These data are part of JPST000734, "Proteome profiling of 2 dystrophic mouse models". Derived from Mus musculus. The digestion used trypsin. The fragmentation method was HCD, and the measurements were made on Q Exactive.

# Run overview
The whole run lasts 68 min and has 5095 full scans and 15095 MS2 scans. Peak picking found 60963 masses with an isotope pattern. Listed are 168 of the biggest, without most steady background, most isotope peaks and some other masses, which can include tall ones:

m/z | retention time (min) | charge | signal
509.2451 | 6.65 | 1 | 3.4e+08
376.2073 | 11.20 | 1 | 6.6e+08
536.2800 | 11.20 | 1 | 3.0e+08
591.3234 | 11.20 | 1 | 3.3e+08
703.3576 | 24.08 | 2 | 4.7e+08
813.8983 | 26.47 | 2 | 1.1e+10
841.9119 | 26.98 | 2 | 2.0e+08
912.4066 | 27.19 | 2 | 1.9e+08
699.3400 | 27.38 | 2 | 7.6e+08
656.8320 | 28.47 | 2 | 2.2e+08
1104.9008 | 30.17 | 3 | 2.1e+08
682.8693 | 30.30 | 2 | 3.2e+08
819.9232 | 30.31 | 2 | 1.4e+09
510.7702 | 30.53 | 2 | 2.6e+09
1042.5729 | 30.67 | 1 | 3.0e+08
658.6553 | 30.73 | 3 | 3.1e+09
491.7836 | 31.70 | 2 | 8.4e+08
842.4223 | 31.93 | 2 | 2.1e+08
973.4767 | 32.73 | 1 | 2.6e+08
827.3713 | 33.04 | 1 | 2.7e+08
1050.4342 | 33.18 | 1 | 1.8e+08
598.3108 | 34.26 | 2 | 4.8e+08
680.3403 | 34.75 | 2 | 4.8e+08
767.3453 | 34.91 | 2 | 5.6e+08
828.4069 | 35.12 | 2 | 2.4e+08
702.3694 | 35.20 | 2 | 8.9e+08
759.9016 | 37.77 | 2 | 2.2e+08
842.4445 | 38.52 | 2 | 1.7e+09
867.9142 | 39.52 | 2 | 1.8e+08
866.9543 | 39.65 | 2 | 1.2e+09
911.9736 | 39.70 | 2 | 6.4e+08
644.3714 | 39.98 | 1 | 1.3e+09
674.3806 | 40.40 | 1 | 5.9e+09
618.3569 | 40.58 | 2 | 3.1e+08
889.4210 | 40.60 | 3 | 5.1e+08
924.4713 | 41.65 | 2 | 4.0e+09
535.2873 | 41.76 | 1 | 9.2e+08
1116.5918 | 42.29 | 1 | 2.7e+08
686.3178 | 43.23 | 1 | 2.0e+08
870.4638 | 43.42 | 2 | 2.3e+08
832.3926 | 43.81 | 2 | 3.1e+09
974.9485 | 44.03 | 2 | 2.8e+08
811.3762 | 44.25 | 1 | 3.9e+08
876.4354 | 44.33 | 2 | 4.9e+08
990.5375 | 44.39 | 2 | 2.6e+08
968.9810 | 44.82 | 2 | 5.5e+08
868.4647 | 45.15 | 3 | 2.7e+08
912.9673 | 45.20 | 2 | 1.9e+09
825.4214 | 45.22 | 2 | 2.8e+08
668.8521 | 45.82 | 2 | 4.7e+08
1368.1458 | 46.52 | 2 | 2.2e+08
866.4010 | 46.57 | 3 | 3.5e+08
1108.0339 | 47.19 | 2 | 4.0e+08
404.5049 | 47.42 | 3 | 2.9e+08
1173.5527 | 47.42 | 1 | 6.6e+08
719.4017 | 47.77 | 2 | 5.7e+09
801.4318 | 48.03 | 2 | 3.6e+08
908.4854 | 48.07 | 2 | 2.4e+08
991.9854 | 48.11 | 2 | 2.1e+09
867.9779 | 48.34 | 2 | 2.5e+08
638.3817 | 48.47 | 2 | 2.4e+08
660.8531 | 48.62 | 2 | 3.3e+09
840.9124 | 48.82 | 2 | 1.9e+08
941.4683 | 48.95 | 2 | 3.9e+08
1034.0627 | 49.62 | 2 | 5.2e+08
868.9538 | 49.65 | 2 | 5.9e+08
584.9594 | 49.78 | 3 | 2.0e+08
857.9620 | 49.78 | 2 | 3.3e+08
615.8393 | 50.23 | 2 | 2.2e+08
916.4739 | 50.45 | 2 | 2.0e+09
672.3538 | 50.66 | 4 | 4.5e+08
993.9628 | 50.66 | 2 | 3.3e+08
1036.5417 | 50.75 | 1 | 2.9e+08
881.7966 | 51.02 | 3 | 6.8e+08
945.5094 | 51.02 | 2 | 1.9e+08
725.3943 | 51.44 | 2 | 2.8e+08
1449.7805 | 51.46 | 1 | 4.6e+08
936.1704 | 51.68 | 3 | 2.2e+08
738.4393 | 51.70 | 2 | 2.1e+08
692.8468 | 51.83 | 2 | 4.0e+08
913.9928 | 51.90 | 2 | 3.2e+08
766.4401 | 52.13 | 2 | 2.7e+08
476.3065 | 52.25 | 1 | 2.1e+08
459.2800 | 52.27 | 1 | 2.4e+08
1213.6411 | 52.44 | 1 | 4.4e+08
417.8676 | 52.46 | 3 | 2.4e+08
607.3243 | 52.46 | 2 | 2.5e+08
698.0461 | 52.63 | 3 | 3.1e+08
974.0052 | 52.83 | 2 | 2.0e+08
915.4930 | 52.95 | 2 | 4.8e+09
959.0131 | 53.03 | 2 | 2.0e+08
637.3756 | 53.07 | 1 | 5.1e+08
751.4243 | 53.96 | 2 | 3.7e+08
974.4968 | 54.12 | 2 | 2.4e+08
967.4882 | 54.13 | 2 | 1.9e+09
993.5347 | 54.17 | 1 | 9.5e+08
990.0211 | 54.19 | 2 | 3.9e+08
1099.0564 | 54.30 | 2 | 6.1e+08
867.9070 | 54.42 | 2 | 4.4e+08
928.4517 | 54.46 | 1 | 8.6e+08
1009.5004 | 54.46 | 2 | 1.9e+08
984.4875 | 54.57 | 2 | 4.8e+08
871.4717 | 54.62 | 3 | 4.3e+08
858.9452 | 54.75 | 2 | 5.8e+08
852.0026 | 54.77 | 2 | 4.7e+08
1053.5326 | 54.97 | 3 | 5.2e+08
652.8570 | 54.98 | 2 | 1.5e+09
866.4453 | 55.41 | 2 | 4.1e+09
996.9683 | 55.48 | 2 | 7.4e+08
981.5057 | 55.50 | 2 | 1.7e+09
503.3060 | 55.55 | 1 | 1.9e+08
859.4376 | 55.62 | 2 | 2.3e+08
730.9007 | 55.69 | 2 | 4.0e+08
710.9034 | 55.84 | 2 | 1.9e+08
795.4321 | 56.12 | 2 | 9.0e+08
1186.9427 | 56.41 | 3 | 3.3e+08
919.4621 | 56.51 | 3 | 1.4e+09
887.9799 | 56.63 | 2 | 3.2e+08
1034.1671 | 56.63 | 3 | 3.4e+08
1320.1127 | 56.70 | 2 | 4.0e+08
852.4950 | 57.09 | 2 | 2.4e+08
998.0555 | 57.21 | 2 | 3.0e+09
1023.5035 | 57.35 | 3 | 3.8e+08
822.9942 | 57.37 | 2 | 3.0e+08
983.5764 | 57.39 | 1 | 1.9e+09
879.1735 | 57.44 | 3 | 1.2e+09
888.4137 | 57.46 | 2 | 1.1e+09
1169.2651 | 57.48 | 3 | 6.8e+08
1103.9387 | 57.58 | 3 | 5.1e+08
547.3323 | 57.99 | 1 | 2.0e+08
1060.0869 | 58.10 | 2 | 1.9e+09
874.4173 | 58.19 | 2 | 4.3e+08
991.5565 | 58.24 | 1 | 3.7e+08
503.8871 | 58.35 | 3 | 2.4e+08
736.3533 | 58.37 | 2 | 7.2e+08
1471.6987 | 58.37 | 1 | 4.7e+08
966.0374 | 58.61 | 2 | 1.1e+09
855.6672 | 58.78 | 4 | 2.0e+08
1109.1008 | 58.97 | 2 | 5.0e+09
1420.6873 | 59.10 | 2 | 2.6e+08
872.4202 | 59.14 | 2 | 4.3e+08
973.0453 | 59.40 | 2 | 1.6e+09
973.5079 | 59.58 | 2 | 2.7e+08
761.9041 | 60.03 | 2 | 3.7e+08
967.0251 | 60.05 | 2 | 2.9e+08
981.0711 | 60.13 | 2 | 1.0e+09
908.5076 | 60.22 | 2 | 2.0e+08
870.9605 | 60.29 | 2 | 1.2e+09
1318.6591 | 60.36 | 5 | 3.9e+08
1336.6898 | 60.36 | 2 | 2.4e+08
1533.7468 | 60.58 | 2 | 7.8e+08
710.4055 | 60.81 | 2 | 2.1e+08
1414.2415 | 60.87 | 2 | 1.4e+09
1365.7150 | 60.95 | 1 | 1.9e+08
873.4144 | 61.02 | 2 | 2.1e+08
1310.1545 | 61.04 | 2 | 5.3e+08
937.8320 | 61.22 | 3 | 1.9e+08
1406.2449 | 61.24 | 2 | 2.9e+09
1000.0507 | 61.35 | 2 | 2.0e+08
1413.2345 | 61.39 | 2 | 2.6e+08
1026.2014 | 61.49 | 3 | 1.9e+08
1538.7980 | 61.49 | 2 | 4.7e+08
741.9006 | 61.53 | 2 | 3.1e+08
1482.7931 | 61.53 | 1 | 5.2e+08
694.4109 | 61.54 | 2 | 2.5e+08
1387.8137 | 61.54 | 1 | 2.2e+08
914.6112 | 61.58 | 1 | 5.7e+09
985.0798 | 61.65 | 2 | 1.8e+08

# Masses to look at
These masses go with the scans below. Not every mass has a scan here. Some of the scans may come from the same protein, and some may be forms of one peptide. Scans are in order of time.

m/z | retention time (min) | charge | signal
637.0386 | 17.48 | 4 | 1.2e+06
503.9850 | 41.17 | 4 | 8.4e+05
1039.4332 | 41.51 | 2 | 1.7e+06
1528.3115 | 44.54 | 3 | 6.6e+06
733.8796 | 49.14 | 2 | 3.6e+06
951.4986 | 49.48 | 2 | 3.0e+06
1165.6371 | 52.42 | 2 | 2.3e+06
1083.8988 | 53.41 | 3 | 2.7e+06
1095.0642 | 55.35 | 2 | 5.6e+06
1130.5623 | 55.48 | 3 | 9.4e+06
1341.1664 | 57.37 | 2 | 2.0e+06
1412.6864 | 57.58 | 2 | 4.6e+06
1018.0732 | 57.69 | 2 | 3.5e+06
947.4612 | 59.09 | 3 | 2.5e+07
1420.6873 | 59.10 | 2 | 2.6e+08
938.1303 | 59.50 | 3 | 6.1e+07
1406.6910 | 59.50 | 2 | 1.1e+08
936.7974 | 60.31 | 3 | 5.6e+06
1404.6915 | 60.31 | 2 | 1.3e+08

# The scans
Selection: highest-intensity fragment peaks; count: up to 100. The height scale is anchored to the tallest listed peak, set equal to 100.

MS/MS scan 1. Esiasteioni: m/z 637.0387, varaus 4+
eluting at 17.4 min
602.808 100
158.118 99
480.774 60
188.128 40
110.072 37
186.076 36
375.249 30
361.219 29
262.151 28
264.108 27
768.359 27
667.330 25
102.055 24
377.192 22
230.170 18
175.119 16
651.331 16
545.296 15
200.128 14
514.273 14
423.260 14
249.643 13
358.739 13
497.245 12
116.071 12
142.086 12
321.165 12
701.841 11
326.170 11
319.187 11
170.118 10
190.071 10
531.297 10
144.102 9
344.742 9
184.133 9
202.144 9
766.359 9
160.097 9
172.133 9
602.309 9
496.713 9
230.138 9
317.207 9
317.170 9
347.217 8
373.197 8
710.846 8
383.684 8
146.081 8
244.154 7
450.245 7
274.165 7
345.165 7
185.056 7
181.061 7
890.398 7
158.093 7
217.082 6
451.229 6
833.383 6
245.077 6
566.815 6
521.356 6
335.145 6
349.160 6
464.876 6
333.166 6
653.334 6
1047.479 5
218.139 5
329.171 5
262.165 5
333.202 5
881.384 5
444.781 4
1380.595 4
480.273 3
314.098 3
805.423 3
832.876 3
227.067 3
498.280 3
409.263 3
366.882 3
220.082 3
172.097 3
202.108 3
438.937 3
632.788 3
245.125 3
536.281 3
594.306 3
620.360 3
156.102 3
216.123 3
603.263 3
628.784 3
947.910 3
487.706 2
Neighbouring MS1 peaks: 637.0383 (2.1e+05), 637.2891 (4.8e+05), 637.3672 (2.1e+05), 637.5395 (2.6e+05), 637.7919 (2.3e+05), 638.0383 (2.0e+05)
Peak assignments: 175.119 y1, 262.151 y2, 361.219 y3, 514.273 y4, 172.097 y4+++, 651.331 y5, 326.170 y5++, 766.359 y6, 383.684 y6++, 881.384 y7, 358.739 b2++, 423.260 b3++, 480.774 b4++, 545.296 b5++, 602.808 b6++, 667.330 b7++, 710.846 b8++, 768.359 b9++, 832.876 b10++, 890.398 b11++, 947.910 b12++, 158.093 y1-NH3, 245.125 y2-NH3, 497.245 y4-NH3, 496.713 y8-H2O++, 701.841 b8-H2O++, 632.788 p-NH3++++, 217.082 int(ES), 227.067 int(ED-H2O), 245.077 int(ED), 102.055 imm E, 110.072 imm H, 230.170 intact tag, 833.383 b10++ isotope
Candidate peptides:
- [TMT6plex]-K[TMT6plex]EEDEDESDEDDHH[Oxidation]VSR 55%
- [TMT6plex]-K[TMT6plex]EEDEDESDEDDH[Oxidation]HVSR 20%
- something else 25%
Too few site-determining ions to place the modification firmly.
From: Histidine-rich calcium-binding protein (Hrc, Q9WVE4), if the peptide is right

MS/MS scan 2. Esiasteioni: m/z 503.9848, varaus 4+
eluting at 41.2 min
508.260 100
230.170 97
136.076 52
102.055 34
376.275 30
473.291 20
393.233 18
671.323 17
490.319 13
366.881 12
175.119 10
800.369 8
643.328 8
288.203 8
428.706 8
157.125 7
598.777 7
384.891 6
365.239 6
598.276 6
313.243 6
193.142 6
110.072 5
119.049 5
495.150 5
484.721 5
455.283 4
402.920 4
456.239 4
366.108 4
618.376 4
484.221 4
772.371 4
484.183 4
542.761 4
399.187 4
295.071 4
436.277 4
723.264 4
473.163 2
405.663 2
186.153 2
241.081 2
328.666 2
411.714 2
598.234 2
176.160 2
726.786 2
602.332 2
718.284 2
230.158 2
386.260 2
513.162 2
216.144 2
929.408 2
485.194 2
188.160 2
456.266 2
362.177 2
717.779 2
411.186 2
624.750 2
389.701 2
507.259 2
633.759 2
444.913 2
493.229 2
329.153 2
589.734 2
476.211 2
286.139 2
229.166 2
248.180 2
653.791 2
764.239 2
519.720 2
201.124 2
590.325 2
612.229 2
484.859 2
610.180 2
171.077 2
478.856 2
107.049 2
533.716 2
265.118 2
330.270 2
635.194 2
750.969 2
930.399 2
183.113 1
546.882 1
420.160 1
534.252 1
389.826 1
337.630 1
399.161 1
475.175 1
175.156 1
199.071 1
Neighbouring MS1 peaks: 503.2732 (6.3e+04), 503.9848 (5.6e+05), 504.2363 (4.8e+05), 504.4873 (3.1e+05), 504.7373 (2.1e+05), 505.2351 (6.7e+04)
Peak assignments: 376.275 y1, 490.319 y2, 618.376 y4, 493.229 y7++, 542.761 y8++, 393.233 b1, 508.260 b2, 671.323 b3, 800.369 b4, 929.408 b5, 473.291 y2-NH3, 484.221 y7-H2O++, 534.252 y8-NH3++, 598.276 y9-H2O++, 365.239 a1, 643.328 a3, 772.371 a4, 102.055 imm E, 136.076 imm Y, 230.170 intact tag, 484.721 y7-H2O++ isotope, 598.777 y9-H2O++ isotope
Candidate peptides:
- [TMT6plex]-YDYEEVEAEGANK[TMT6plex] + a calcium ion in place of two protons (+37.947 Da) (site open) 90%
From: Phosphoglucomutase-1 (Pgm1, Q9D0F9)

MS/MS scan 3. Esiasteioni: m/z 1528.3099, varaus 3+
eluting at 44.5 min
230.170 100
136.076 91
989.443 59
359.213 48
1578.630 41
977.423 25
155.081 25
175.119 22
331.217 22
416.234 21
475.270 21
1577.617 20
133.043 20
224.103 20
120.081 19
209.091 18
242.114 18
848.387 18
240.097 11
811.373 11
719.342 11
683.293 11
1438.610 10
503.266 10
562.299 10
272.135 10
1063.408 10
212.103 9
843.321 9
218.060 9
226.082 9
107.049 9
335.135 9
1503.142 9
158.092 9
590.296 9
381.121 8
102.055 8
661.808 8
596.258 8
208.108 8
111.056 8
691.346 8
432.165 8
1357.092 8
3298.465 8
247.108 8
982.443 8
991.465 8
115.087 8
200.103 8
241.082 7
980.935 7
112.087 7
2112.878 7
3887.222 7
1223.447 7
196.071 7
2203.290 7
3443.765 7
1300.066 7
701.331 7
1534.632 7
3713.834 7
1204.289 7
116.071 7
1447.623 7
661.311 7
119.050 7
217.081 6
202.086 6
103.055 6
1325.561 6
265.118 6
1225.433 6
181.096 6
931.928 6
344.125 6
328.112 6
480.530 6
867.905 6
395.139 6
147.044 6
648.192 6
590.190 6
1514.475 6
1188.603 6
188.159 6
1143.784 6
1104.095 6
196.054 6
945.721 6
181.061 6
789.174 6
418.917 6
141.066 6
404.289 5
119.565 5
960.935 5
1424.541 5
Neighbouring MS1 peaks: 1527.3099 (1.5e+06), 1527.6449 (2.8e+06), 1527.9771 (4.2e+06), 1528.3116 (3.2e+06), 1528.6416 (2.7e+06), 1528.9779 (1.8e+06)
Peak assignments: 175.119 y1, 596.258 y4, 683.293 y5, 843.321 y6, 1063.408 y8, 1223.447 y9, 1577.617 y13, 359.213 b1, 416.234 b2, 503.266 b3, 590.296 b4, 719.342 b5, 848.387 b6, 977.423 b7, 867.905 b14++, 931.928 b15++, 989.443 b16++, 1300.066 b21++, 1357.092 b22++, 1438.610 b23++, 158.092 y1-NH3, 272.135 y2-NH3, 432.165 y3-NH3, 701.331 b5-H2O, 980.935 b16-NH3++, 331.217 a1, 475.270 a3, 562.299 a4, 691.346 a5, 155.081 int(PG), 217.081 int(SE), 218.060 int(C[Carbamidomethyl]G), 224.103 int(PGS-H2O), 242.114 int(PGS), 381.121 int(C[Carbamidomethyl]GY), 395.139 int(C[Carbamidomethyl]SF), 102.055 imm E, 112.087 imm R-NH3, 120.081 imm F, 133.043 imm C(cam), 136.076 imm Y, 230.170 intact tag, 1578.630 y13 isotope
Candidate peptides:
- [TMT6plex]-EGSSEEESREVTGQQDAQ[Deamidated]EYENYQPGSLC[Carbamidomethyl]GYC[Carbamidomethyl]SFC[Carbamidomethyl]NR at M+2 50%
- [TMT6plex]-EGSSEEESREVTGQQDAQEYEN[Deamidated]YQPGSLC[Carbamidomethyl]GYC[Carbamidomethyl]SFC[Carbamidomethyl]NR at M+2 35%
- something else 15%
From: Histidine-rich calcium-binding protein (Hrc, Q9WVE4)

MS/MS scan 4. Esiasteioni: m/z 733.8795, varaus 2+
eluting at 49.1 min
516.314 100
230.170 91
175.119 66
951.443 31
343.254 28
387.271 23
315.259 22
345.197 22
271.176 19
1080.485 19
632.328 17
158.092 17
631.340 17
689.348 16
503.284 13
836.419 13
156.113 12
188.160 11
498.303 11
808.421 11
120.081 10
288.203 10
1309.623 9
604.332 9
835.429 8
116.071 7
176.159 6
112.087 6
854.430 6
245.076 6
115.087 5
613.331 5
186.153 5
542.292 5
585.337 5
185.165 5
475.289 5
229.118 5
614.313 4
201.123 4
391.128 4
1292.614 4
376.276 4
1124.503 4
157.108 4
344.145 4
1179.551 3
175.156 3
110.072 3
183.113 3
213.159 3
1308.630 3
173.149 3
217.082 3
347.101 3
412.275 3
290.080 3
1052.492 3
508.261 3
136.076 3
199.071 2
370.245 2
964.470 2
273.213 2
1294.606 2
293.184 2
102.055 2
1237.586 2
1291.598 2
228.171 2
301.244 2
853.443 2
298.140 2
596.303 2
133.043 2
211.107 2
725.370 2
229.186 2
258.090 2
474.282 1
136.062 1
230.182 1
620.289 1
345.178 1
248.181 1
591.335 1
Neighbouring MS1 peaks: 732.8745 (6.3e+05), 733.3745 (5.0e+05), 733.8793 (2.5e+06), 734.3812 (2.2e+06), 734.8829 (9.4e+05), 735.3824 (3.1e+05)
Peak assignments: 175.119 y1, 288.203 y2, 387.271 y3, 516.314 y4, 631.340 y5, 835.429 y7, 964.470 y8, 1124.503 y9, 343.254 b1, 503.284 b2, 632.328 b3, 689.348 b4, 836.419 b5, 951.443 b6, 1080.485 b7, 1179.551 b8, 157.108 y1-H2O, 158.092 y1-NH3, 271.176 y2-NH3, 370.245 y3-NH3, 498.303 y4-H2O, 613.331 y5-H2O, 614.313 b3-H2O, 315.259 a1, 475.289 a2, 604.332 a3, 808.421 a5, 1052.492 a7, 725.370 p-NH3++, 185.165 int(VL-CO), 201.123 int(EV-CO), 211.107 int(EV-H2O), 213.159 int(VL), 217.082 int(N[Deamidated]E-CO), 229.118 int(EV), 245.076 int(N[Deamidated]E), 290.080 int(C[Carbamidomethyl]E), 344.145 int(N[Deamidated]EV), 347.101 int(C[Carbamidomethyl]EG), 102.055 imm E, 112.087 imm R-NH3, 120.081 imm F, 133.043 imm C(cam), 230.170 intact tag
Candidate peptides:
- [TMT6plex]-LC[Carbamidomethyl]EGFN[Deamidated]EVLR 99%
From: Coiled-coil-helix-coiled-coil-helix domain-containing protein 2 (Chchd2, Q9D1L0)

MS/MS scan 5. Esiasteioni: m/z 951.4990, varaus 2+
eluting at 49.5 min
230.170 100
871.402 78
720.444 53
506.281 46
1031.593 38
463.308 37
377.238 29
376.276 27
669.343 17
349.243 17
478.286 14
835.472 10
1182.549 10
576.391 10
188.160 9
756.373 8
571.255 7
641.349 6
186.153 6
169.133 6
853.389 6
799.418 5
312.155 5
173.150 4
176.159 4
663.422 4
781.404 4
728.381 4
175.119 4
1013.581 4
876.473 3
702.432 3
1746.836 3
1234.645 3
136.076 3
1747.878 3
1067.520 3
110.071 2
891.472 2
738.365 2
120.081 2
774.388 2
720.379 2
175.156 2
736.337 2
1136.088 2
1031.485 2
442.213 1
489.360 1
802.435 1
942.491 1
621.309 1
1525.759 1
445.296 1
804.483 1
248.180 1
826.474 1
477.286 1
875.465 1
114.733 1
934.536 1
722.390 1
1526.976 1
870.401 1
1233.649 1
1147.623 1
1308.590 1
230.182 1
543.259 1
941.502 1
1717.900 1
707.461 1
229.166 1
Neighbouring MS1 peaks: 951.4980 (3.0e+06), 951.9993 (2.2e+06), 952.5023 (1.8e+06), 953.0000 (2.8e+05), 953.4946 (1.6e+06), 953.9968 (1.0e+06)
Peak assignments: 376.276 y1, 463.308 y2, 576.391 y3, 663.422 y4, 720.444 y5, 835.472 y6, 934.536 y7, 1031.593 y8, 1233.649 y10, 1525.759 y12, 377.238 b1, 506.281 b2, 669.343 b3, 756.373 b4, 871.402 b5, 1067.520 b7, 1182.549 b8, 445.296 y2-H2O, 702.432 y5-H2O, 1013.581 y8-H2O, 738.365 b4-H2O, 853.389 b5-H2O, 1308.590 b10-H2O, 349.243 a1, 478.286 a2, 641.349 a3, 728.381 a4, 942.491 p-H2O++, 312.155 int(DPV), 120.081 imm F, 136.076 imm Y, 230.170 intact tag
Candidate peptides:
- [TMT6plex]-FEYSDPVDGSISK[TMT6plex] 99%
From: Phosphoglucomutase-1 (Pgm1, Q9D0F9)

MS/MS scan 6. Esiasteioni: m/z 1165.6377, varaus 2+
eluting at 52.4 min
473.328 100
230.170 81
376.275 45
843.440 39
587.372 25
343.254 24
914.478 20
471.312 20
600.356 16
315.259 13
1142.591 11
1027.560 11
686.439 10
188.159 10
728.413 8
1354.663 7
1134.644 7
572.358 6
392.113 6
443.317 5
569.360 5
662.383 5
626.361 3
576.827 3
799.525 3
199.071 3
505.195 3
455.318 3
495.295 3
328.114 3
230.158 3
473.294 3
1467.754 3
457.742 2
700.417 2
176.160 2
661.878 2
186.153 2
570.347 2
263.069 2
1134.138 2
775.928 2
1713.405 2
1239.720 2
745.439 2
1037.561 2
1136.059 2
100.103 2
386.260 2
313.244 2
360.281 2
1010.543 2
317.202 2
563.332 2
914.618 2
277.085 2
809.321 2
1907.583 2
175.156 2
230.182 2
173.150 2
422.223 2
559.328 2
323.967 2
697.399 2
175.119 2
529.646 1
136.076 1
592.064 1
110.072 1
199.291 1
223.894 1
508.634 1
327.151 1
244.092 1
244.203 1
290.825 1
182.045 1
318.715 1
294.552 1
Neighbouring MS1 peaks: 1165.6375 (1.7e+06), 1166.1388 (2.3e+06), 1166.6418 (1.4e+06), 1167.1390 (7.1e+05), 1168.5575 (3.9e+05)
Peak assignments: 376.275 y1, 473.328 y2, 587.372 y3, 686.439 y4, 799.525 y5, 343.254 b1, 471.312 b2, 600.356 b3, 728.413 b4, 843.440 b5, 914.478 b6, 1027.560 b7, 1142.591 b8, 455.318 y2-H2O, 569.360 y3-H2O, 570.347 y3-NH3, 1239.720 y9-CH4SO, 1010.543 b7-NH3, 1354.663 b10-CH4SO, 1467.754 b11-CH4SO, 315.259 a1, 443.317 a2, 572.358 a3, 700.417 a4, 244.092 int(QN[Deamidated]), 263.069 int(DM[Oxidation]), 277.085 int(M[Oxidation]E), 392.113 int(DM[Oxidation]E), 505.195 int(IDM[Oxidation]E), 230.170 intact tag
Candidate peptides:
- [TMT6plex]-LQEQN[Deamidated]AIDM[Oxidation]EIIVNPK[TMT6plex] 99%
From: UTP--glucose-1-phosphate uridylyltransferase (Ugp2, Q91ZJ5)

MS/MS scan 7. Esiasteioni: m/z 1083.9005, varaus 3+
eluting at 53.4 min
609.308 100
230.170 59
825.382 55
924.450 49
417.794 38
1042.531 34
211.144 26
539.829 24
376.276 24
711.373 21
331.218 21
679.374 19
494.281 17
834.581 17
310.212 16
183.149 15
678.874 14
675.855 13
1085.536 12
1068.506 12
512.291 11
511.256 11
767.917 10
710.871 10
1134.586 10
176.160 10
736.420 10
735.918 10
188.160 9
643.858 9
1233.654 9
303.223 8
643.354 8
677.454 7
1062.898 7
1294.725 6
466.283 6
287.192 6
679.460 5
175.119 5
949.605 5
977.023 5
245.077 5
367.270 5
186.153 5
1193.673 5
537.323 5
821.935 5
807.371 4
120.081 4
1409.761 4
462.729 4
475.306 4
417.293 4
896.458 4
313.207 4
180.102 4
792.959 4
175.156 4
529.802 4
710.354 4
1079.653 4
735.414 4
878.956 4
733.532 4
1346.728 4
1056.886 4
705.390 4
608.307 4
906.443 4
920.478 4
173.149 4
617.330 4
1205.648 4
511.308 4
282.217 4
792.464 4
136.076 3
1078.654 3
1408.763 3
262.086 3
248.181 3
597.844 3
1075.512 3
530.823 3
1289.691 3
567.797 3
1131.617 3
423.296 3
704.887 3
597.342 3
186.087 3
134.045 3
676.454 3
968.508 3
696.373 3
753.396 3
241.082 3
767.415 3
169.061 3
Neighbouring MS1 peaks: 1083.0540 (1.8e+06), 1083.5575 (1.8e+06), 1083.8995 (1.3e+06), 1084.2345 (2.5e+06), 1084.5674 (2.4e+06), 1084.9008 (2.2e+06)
Peak assignments: 376.276 y1, 733.532 y2, 367.270 y2++, 834.581 y3, 417.794 y3++, 949.605 y4, 475.306 y4++, 1078.654 y5, 539.829 y5++, 1193.673 y6, 597.342 y6++, 1294.725 y7, 1408.763 y8, 704.887 y8++, 821.935 y10++, 878.956 y11++, 331.218 b1, 494.281 b2, 609.308 b3, 710.354 b4, 825.382 b5, 924.450 b6, 1134.586 b8, 1233.654 b9, 1346.728 b10, 530.823 y5-H2O++, 696.373 y8-NH3++, 807.371 b5-H2O, 906.443 b6-H2O, 303.223 a1, 466.283 a2, 896.458 a6, 183.149 int(PL-CO), 211.144 int(PL), 245.077 int(DE), 262.086 int(M[Oxidation]N), 310.212 int(VPL), 423.296 int(PLVL), 120.081 imm F, 136.076 imm Y, 230.170 intact tag, 597.844 y6++ isotope, 705.390 y8++ isotope, 1079.653 y5 isotope, 1409.761 y8 isotope
Candidate peptides:
- [TMT6plex]-TYN[Deamidated]TDVPLVLM[Oxidation]NSFNTDEDTK[TMT6plex]K[TMT6plex] 99%
From: UTP--glucose-1-phosphate uridylyltransferase (Ugp2, Q91ZJ5)

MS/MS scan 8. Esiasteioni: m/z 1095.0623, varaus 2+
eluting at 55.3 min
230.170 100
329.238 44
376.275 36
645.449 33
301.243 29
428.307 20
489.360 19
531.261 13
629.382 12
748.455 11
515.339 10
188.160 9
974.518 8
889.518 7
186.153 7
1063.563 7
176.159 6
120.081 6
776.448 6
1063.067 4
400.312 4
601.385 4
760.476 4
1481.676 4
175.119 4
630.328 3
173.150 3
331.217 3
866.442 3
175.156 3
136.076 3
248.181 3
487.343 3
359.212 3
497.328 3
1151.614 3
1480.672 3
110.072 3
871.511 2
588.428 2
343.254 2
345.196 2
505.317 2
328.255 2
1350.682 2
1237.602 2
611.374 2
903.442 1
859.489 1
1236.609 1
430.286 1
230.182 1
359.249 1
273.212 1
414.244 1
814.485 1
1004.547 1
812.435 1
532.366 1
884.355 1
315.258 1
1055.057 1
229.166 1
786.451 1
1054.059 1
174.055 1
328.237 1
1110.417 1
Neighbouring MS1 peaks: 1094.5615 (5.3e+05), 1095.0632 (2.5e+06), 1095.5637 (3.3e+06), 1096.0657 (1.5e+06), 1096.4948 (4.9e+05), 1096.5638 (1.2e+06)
Peak assignments: 376.275 y1, 489.360 y2, 588.428 y3, 645.449 y4, 760.476 y5, 889.518 y6, 1004.547 y7, 1151.614 y8, 329.238 b1, 428.307 b2, 515.339 b3, 629.382 b4, 776.448 b5, 359.249 y1-NH3, 871.511 y6-H2O, 497.328 b3-H2O, 611.374 b4-H2O, 859.489 b6-CH4SO, 974.518 b7-CH4SO, 1236.609 b9-CH4SO, 1480.672 b11-CH4SO, 301.243 a1, 400.312 a2, 487.343 a3, 601.385 a4, 748.455 a5, 1063.067 p-CH4SO++, 120.081 imm F, 230.170 intact tag, 1063.563 p-CH4SO++ isotope, 1237.602 b9-CH4SO isotope, 1481.676 b11-CH4SO isotope
Candidate peptides:
- [TMT6plex]-VVSNFM[Oxidation]DFDEN[Deamidated]GVLK[TMT6plex] 99%
From: Cytosolic 5'-nucleotidase 3A (Nt5c3a, Q9D020)

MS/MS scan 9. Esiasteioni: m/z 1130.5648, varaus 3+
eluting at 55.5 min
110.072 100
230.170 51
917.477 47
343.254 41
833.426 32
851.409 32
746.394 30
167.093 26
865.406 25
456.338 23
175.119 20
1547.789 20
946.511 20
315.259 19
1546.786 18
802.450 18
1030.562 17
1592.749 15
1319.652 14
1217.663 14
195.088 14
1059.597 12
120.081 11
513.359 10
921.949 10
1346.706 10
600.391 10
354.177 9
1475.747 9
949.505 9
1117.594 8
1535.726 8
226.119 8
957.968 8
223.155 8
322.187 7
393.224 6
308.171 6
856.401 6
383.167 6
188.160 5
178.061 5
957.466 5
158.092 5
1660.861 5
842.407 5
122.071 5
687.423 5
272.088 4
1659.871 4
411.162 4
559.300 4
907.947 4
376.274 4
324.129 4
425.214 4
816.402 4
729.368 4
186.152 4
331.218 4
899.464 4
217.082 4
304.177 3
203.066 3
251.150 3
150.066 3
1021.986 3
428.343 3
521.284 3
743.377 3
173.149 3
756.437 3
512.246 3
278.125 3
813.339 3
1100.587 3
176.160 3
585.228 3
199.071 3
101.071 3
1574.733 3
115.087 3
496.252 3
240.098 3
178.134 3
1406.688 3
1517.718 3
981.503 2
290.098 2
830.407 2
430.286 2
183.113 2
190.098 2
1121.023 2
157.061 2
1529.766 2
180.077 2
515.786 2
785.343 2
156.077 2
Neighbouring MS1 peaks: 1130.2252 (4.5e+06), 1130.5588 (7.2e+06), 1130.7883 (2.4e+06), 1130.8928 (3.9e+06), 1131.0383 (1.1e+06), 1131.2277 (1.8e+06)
Peak assignments: 175.119 y1, 322.187 y2, 393.224 y3, 521.284 y4, 746.394 y6, 833.426 y7, 946.511 y8, 1059.597 y9, 1217.663 y11, 1346.706 y12, 1475.747 y13, 1546.786 y14, 1659.871 y15, 343.254 b1, 456.338 b2, 513.359 b3, 600.391 b4, 687.423 b5, 802.450 b6, 917.477 b7, 1030.562 b8, 1117.594 b9, 1319.652 b11, 1406.688 b12, 1535.726 b13, 1592.749 b14, 865.406 b15++, 921.949 b16++, 957.466 b17++, 1021.986 b18++, 158.092 y1-NH3, 304.177 y2-H2O, 729.368 y6-NH3, 816.402 y7-NH3, 1529.766 y14-NH3, 899.464 b7-H2O, 1517.718 b13-H2O, 1574.733 b14-H2O, 856.401 b15-H2O++, 1121.023 b20-H2O++, 315.259 a1, 428.343 a2, 167.093 int(GH-CO), 195.088 int(GH), 199.071 int(SE-H2O), 203.066 int(SD), 217.082 int(SE), 223.155 int(HI-CO), 226.119 int(PQ), 251.150 int(HI), 272.088 int(SSD-H2O), 290.098 int(SSD), 308.171 int(GHI), 324.129 int(EGH), 354.177 int(PQQ), 411.162 int(SEGH), 425.214 int(PQQA), 101.071 imm Q, 110.072 imm H, 120.081 imm F, 230.170 intact tag, 957.968 b17++ isotope, 1547.789 y14 isotope, 1660.861 y15 isotope
Candidate peptides:
- [TMT6plex]-LLGSSDDLSSDSEGHIAEESALLSPQQAFR at M+1 99%
From: TBC1 domain family member 1 (Tbc1d1, Q60949)

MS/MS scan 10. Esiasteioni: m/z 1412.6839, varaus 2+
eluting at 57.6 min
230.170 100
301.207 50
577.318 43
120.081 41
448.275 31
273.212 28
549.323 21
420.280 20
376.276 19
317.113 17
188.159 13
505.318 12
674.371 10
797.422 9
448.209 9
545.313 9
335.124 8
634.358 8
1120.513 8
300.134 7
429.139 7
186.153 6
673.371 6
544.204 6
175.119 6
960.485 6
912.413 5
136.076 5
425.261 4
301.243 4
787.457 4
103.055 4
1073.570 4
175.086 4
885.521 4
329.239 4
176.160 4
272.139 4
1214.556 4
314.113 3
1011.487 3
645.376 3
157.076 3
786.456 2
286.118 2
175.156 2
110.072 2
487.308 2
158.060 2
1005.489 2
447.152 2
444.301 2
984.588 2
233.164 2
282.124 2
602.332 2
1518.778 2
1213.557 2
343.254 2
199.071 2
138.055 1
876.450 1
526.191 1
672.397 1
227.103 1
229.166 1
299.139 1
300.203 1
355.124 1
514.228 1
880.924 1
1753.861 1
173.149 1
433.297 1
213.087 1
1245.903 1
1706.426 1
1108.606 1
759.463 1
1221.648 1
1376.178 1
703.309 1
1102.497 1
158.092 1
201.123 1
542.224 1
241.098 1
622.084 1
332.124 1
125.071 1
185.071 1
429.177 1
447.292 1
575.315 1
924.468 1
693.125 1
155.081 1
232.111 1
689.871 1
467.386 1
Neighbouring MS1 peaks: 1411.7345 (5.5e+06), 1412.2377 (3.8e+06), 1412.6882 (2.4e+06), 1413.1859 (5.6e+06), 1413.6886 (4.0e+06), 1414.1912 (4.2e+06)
Peak assignments: 376.276 y1, 505.318 y2, 634.358 y3, 797.422 y4, 960.485 y5, 1073.570 y6, 301.207 b1, 448.275 b2, 577.318 b3, 674.371 b4, 876.450 b5, 1005.489 b6, 1120.513 b7, 487.308 y2-H2O, 1102.497 b7-H2O, 273.212 a1, 420.280 a2, 549.323 a3, 227.103 int(EP), 272.139 int(PW[Oxidation]-CO), 300.134 int(PW[Oxidation]), 314.113 int(W[Oxidation]E-H2O), 332.124 int(W[Oxidation]E), 429.139 int(W[Oxidation]ED-H2O), 429.177 int(EPW[Oxidation]), 447.152 int(W[Oxidation]ED), 544.204 int(PW[Oxidation]ED), 120.081 imm F, 136.076 imm Y, 230.170 intact tag
Candidate peptides:
- [TMT6plex]-AFEPW[Oxidation]EDIQENFLYYEEK[TMT6plex] 40%
- something else 60%
From: C->U-editing enzyme APOBEC-2 (Apobec2, Q9WV35), if the peptide is right

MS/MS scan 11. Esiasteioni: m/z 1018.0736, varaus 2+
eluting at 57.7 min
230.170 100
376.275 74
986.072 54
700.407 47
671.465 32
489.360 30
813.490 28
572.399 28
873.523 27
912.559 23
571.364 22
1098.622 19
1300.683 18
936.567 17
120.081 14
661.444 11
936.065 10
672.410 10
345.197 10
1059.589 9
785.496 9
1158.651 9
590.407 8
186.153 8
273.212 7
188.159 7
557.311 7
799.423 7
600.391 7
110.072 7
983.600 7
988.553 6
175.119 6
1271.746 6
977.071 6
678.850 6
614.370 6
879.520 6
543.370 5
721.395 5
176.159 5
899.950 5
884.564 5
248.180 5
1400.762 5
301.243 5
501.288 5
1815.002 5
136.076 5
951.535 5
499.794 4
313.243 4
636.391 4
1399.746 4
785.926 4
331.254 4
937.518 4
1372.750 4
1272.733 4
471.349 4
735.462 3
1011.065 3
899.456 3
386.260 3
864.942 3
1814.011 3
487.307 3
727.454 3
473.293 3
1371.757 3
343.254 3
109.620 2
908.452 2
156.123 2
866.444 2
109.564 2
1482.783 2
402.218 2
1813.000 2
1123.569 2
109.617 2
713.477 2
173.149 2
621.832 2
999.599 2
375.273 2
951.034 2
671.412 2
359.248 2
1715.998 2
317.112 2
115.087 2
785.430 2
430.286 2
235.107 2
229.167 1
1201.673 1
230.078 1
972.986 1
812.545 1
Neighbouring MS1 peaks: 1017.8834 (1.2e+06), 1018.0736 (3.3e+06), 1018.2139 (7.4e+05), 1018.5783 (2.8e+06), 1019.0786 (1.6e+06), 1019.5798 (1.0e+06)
Peak assignments: 376.275 y1, 489.360 y2, 636.391 y3, 735.462 y4, 937.518 y6, 343.254 b1, 571.364 b2, 700.407 b3, 813.490 b4, 912.559 b5, 983.600 b6, 1098.622 b7, 1300.683 b9, 1399.746 b10, 359.248 y1-NH3, 471.349 y2-H2O, 572.399 y3-CH4SO, 671.465 y4-CH4SO, 873.523 y6-CH4SO, 988.553 y7-CH4SO, 1059.589 y8-CH4SO, 1158.651 y9-CH4SO, 1271.746 y10-CH4SO, 1482.783 b11-CH4SO, 543.370 a2, 672.410 a3, 785.496 a4, 884.564 a5, 1371.757 a10, 986.072 p-CH4SO++, 230.170 intact tag, 1372.750 a10 isotope
Candidate peptides:
- [TMT6plex]-LK[Succinyl]EIVADSDVM[Oxidation]LK[TMT6plex] 90%
From: Cytosolic 5'-nucleotidase 3A (Nt5c3a, Q9D020)

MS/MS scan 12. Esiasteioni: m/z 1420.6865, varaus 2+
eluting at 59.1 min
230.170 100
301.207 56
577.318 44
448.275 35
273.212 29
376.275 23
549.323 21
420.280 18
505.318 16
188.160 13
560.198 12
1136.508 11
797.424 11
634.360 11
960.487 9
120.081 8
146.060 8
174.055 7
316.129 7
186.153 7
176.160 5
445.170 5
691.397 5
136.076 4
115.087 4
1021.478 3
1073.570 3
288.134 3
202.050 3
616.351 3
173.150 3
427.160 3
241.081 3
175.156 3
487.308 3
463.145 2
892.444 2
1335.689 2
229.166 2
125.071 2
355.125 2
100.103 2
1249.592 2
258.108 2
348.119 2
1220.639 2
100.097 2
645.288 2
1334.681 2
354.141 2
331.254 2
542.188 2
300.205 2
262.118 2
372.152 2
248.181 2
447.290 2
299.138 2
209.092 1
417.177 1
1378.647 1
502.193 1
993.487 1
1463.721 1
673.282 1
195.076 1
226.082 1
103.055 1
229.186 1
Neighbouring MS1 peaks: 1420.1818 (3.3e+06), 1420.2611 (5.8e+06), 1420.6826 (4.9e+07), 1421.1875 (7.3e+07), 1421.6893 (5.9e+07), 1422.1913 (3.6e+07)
Peak assignments: 376.275 y1, 505.318 y2, 634.360 y3, 797.424 y4, 960.487 y5, 1073.570 y6, 1220.639 y7, 1334.681 y8, 1463.721 y9, 301.207 b1, 448.275 b2, 577.318 b3, 892.444 b5, 1021.478 b6, 1136.508 b7, 1249.592 b8, 487.308 y2-H2O, 616.351 y3-H2O, 273.212 a1, 420.280 a2, 549.323 a3, 993.487 a6, 258.108 int(QE), 262.118 int(NF), 288.134 int(PW[Dioxidation]-CO), 316.129 int(PW[Dioxidation]), 348.119 int(W[Dioxidation]E), 354.141 int(QEN-H2O), 372.152 int(QEN), 427.160 int(EPW[Dioxidation]-H2O), 445.170 int(EPW[Dioxidation]), 463.145 int(W[Dioxidation]ED), 560.198 int(PW[Dioxidation]ED), 673.282 int(PW[Dioxidation]EDI), 120.081 imm F, 136.076 imm Y, 230.170 intact tag, 1335.689 y8 isotope
Candidate peptides:
- [TMT6plex]-AFEPW[Dioxidation]EDIQENFLYYEEK[TMT6plex] 90%
From: C->U-editing enzyme APOBEC-2 (Apobec2, Q9WV35)

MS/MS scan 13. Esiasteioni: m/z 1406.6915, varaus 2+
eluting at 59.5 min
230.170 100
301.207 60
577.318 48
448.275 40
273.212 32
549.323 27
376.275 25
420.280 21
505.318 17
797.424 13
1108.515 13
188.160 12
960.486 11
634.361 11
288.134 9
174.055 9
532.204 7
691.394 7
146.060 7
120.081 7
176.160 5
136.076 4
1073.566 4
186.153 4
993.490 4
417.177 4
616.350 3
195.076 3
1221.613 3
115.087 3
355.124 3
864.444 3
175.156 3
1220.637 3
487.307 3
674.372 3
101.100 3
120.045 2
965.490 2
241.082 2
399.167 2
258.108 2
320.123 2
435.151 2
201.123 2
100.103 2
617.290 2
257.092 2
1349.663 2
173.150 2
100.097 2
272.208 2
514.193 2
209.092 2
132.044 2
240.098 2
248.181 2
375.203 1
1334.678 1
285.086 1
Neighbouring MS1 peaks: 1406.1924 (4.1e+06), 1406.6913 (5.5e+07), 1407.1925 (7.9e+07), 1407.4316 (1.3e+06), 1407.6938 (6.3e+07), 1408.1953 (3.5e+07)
Against scan 12, the neutral mass is about 27.99 Da lighter. The peaks in common include scan 12's y1, y2, y3, y4, y5, y6, y7 and y8. Shifted by that mass: scan 12's b5 to 864.444, b6 to 993.490, b7 to 1108.515.
Peak assignments: 376.275 y1, 505.318 y2, 634.361 y3, 797.424 y4, 960.486 y5, 1073.566 y6, 1220.637 y7, 1334.678 y8, 301.207 b1, 448.275 b2, 577.318 b3, 674.372 b4, 864.444 b5, 993.490 b6, 1108.515 b7, 1349.663 b9, 487.307 y2-H2O, 616.350 y3-H2O, 273.212 a1, 420.280 a2, 549.323 a3, 965.490 a6, 240.098 int(QE-H2O), 258.108 int(QE), 288.134 int(PW[Trp->Kynurenin]), 320.123 int(W[Trp->Kynurenin]E), 375.203 int(NFL), 399.167 int(EPW[Trp->Kynurenin]-H2O), 417.177 int(EPW[Trp->Kynurenin]), 435.151 int(W[Trp->Kynurenin]ED), 532.204 int(PW[Trp->Kynurenin]ED), 120.081 imm F, 136.076 imm Y, 230.170 intact tag
Candidate peptides:
- [TMT6plex]-AFEPW[Trp->Kynurenin]EDIQENFLYYEEK[TMT6plex] 90%
From: C->U-editing enzyme APOBEC-2 (Apobec2, Q9WV35)

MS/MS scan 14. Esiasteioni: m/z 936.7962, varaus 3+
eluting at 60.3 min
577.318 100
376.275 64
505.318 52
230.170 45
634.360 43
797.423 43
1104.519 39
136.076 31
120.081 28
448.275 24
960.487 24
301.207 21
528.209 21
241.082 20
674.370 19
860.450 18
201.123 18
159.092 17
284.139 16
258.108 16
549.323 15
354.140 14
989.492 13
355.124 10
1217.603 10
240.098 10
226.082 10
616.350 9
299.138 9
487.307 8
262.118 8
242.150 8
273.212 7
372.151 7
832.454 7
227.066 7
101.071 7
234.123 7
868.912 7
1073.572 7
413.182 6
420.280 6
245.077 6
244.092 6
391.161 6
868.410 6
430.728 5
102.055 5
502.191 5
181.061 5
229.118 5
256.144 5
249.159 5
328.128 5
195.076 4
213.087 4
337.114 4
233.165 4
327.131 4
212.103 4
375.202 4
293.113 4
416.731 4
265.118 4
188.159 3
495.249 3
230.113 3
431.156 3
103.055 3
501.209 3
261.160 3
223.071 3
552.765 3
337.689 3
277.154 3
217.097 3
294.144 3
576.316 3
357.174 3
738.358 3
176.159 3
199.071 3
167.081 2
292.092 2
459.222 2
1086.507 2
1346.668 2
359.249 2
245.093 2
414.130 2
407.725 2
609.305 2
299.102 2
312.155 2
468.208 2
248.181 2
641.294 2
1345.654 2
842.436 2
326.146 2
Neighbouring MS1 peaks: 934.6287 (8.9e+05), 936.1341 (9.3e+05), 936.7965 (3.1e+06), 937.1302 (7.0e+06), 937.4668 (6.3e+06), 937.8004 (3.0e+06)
Against scan 13, the neutral mass is about 4.00 Da lighter. Recurring here: scan 13's b3, b4, y1, y2, y3, y4, y5 and y6. Moved by the same mass: that scan's b5 to 860.450, b6 to 989.492, b7 to 1104.519, b9 to 1345.654.
Peak assignments: 376.275 y1, 505.318 y2, 634.360 y3, 797.423 y4, 960.487 y5, 1073.572 y6, 301.207 b1, 448.275 b2, 577.318 b3, 674.370 b4, 860.450 b5, 989.492 b6, 1104.519 b7, 1217.603 b8, 1345.654 b9, 359.249 y1-NH3, 487.307 y2-H2O, 616.350 y3-H2O, 842.436 b5-H2O, 1086.507 b7-H2O, 273.212 a1, 420.280 a2, 549.323 a3, 832.454 a5, 201.123 int(DI-CO), 226.082 int(EN-H2O), 227.066 int(ED-H2O), 229.118 int(DI), 230.113 int(QE-CO), 233.165 int(FL-CO), 234.123 int(NF-CO), 240.098 int(QE-H2O), 242.150 int(IQ), 244.092 int(EN), 245.077 int(ED), 249.159 int(LY-CO), 256.144 int(PW-CO), 258.108 int(QE), 261.160 int(FL), 262.118 int(NF), 265.118 int(YE-CO), 277.154 int(LY), 284.139 int(PW), 293.113 int(YE), 299.138 int(YY-CO), 327.131 int(YY), 354.140 int(QEN-H2O), 357.174 int(DIQ), 372.151 int(QEN), 375.202 int(NFL), 391.161 int(ENF), 413.182 int(EPW), 431.156 int(WED), 528.209 int(PWED), 641.294 int(PWEDI), 101.071 imm Q, 102.055 imm E, 120.081 imm F, 136.076 imm Y, 159.092 imm W, 230.170 intact tag, 1346.668 b9 isotope
Candidate peptides:
- [TMT6plex]-AFEPWEDIQENFLYYEEK[TMT6plex] 99%
From: C->U-editing enzyme APOBEC-2 (Apobec2, Q9WV35)

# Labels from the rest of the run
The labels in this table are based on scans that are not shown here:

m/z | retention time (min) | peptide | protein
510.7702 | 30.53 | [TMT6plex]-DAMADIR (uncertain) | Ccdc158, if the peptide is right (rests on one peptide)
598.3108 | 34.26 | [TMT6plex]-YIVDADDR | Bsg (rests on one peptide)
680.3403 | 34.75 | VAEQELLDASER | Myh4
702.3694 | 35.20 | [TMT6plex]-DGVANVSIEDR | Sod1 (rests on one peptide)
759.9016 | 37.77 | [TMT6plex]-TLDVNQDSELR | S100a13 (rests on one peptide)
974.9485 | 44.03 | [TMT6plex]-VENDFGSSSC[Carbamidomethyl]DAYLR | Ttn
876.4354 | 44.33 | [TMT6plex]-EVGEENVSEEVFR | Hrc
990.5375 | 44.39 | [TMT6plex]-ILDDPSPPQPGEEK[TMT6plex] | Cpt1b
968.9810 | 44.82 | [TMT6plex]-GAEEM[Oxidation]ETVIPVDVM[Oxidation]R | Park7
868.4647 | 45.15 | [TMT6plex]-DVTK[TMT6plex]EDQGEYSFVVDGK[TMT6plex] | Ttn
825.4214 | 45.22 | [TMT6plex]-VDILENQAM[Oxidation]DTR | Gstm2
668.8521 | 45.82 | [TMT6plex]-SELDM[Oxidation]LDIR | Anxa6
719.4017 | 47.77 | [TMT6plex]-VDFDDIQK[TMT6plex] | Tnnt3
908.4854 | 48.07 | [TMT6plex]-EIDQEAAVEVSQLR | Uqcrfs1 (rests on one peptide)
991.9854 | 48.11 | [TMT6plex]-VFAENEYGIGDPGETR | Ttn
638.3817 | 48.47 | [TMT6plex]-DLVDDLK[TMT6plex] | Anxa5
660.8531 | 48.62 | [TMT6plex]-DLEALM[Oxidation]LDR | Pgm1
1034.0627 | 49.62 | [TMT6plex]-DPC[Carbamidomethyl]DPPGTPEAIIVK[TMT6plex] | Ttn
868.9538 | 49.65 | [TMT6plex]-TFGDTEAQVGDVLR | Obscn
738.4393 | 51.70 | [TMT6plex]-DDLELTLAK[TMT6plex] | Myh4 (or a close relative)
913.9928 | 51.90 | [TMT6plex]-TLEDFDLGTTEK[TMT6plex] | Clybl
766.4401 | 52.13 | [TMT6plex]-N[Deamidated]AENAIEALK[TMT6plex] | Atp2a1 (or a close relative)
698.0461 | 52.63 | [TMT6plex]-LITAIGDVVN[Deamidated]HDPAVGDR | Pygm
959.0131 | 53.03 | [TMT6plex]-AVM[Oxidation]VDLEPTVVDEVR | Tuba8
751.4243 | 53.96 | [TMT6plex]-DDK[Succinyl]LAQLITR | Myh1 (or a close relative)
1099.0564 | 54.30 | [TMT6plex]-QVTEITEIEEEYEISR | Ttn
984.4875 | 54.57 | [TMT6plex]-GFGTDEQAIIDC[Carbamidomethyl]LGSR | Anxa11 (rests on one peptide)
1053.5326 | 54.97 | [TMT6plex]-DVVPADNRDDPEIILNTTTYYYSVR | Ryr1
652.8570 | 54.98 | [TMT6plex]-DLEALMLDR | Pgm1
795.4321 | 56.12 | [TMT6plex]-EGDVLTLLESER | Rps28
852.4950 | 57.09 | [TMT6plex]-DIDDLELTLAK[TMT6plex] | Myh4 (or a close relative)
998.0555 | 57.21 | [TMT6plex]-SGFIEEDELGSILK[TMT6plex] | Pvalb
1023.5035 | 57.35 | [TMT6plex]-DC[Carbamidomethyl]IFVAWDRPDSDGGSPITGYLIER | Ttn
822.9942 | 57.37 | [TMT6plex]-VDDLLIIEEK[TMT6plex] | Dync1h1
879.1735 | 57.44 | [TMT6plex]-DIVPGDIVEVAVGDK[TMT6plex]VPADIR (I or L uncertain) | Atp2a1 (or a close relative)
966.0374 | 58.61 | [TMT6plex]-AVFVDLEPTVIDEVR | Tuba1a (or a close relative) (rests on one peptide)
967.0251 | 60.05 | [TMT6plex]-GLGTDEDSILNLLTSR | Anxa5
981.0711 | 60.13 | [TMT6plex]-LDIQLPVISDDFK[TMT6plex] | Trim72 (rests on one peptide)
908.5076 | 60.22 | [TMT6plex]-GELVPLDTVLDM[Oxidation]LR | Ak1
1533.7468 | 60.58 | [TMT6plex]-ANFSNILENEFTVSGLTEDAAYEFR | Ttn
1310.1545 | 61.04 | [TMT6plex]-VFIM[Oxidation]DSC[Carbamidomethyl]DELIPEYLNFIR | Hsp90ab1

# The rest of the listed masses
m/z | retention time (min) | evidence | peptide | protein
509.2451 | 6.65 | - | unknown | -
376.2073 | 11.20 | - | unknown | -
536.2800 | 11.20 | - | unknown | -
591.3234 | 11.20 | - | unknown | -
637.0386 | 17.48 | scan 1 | [TMT6plex]-K[TMT6plex]EEDEDESDEDDHH[Oxidation]VSR (uncertain) | Hrc, if the peptide is right
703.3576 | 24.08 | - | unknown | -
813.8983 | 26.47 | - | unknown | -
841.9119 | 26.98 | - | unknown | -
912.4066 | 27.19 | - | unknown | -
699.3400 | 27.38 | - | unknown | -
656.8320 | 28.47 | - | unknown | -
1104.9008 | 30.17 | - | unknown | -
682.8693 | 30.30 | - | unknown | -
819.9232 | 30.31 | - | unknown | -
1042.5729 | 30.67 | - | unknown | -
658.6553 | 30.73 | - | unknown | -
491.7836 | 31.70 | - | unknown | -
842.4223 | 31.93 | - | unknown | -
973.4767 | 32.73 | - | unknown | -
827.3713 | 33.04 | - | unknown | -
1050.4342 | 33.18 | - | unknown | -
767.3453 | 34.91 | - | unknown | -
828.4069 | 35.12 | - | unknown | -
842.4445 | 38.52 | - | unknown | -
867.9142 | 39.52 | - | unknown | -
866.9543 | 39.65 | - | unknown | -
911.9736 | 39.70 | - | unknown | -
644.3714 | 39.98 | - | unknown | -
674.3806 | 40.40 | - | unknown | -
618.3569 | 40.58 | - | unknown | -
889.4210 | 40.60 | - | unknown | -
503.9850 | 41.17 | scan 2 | [TMT6plex]-YDYEEVEAEGANK[TMT6plex], carrying a calcium ion in place of two protons (+37.947 Da) at an undetermined site | Pgm1
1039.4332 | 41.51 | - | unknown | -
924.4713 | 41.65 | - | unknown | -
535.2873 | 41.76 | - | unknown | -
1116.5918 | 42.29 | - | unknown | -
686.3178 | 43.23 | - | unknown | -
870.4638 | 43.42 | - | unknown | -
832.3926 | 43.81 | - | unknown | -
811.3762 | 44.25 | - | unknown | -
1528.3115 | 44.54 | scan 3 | [TMT6plex]-EGSSEEESREVTGQQDAQ[Deamidated]EYENYQPGSLC[Carbamidomethyl]GYC[Carbamidomethyl]SFC[Carbamidomethyl]NR at M+2 (uncertain) | Hrc
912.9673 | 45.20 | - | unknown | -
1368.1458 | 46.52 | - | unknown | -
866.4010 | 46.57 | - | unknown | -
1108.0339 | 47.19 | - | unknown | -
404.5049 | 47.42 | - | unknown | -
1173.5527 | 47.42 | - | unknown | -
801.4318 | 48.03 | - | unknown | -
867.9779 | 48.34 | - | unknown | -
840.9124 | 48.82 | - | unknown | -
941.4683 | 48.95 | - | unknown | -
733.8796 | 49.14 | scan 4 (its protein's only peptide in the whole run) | [TMT6plex]-LC[Carbamidomethyl]EGFN[Deamidated]EVLR | Chchd2 (rests on one peptide)
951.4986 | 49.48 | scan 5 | [TMT6plex]-FEYSDPVDGSISK[TMT6plex] | Pgm1
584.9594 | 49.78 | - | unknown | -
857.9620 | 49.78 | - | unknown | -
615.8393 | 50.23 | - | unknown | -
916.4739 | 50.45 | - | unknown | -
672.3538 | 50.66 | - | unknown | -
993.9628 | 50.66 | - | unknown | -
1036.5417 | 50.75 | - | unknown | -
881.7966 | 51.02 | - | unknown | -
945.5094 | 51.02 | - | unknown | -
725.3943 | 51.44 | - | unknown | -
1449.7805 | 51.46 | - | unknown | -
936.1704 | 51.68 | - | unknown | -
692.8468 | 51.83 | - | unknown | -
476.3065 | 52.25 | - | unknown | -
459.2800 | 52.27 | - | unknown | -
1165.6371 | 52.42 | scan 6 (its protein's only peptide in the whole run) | [TMT6plex]-LQEQN[Deamidated]AIDM[Oxidation]EIIVNPK[TMT6plex] | Ugp2 (rests on one peptide)
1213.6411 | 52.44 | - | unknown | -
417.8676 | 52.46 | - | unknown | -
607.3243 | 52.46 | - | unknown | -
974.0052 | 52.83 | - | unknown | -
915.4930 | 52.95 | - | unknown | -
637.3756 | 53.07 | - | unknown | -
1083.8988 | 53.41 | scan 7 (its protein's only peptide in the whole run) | [TMT6plex]-TYN[Deamidated]TDVPLVLM[Oxidation]NSFNTDEDTK[TMT6plex]K[TMT6plex] | Ugp2 (rests on one peptide)
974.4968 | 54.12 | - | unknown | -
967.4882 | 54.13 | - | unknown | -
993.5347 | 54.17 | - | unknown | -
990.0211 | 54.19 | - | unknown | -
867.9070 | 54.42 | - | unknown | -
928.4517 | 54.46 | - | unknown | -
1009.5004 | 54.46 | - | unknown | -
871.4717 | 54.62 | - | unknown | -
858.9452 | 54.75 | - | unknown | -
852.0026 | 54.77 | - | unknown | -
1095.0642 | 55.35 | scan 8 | [TMT6plex]-VVSNFM[Oxidation]DFDEN[Deamidated]GVLK[TMT6plex] | Nt5c3a
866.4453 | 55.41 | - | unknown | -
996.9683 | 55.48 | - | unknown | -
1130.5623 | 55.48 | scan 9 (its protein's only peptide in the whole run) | [TMT6plex]-LLGSSDDLSSDSEGHIAEESALLSPQQAFR at M+1 | Tbc1d1 (rests on one peptide)
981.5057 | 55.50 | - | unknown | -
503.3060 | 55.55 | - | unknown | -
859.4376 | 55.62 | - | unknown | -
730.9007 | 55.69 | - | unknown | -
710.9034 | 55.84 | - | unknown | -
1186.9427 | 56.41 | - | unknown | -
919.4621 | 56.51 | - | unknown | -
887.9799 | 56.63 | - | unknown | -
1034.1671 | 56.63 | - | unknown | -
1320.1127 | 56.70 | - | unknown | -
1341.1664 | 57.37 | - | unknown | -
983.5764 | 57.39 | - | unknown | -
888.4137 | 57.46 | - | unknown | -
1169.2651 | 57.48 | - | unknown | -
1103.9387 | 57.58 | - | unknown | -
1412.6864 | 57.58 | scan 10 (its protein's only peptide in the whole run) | [TMT6plex]-AFEPW[Oxidation]EDIQENFLYYEEK[TMT6plex] (only a guess) | Apobec2, if the peptide is right (rests on one peptide)
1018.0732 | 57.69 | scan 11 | [TMT6plex]-LK[Succinyl]EIVADSDVM[Oxidation]LK[TMT6plex] | Nt5c3a
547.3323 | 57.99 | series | likely an ethoxylated polymer, in a series with steps of C2H4O | -
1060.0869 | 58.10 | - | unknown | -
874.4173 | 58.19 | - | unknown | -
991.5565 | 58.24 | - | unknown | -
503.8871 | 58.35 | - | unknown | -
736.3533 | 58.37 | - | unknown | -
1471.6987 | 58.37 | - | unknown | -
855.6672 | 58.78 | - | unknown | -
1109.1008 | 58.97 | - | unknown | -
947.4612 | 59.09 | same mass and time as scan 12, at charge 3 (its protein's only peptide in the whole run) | [TMT6plex]-AFEPW[Dioxidation]EDIQENFLYYEEK[TMT6plex] | Apobec2 (rests on one peptide)
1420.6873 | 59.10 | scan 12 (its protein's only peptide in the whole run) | [TMT6plex]-AFEPW[Dioxidation]EDIQENFLYYEEK[TMT6plex] | Apobec2 (rests on one peptide)
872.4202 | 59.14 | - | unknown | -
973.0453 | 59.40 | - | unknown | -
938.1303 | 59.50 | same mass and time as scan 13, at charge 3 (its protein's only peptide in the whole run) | [TMT6plex]-AFEPW[Trp->Kynurenin]EDIQENFLYYEEK[TMT6plex] | Apobec2 (rests on one peptide)
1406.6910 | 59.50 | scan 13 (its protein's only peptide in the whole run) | [TMT6plex]-AFEPW[Trp->Kynurenin]EDIQENFLYYEEK[TMT6plex] | Apobec2 (rests on one peptide)
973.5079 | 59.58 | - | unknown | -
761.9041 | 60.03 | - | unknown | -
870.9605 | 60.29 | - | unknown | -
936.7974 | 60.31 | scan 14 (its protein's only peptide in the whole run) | [TMT6plex]-AFEPWEDIQENFLYYEEK[TMT6plex] | Apobec2 (rests on one peptide)
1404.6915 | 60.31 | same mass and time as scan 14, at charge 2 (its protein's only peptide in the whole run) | [TMT6plex]-AFEPWEDIQENFLYYEEK[TMT6plex] | Apobec2 (rests on one peptide)
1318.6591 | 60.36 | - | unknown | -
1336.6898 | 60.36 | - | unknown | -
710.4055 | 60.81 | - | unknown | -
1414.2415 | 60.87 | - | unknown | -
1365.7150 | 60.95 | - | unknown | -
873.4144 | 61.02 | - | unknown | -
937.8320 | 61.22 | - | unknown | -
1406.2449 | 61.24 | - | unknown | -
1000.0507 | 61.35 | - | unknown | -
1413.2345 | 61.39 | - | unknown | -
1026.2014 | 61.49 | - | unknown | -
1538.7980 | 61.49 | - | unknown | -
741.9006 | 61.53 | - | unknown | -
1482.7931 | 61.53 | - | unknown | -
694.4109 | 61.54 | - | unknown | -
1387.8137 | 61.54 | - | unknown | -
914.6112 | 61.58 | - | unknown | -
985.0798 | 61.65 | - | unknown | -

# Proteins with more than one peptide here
- Scans 2 and 5: 2 peptides of Phosphoglucomutase-1 (Pgm1, Q9D0F9). These scans cover residues 428-440 and 474-486 of its 562 residues.
- Scans 6 and 7: 2 peptides of UTP--glucose-1-phosphate uridylyltransferase (Ugp2, Q91ZJ5). These scans cover residues 152-173 and 342-357 of its 508 residues.
- Scans 8 and 11: 2 peptides of Cytosolic 5'-nucleotidase 3A (Nt5c3a, Q9D020). These scans cover residues 165-177 and 221-235 of its 331 residues.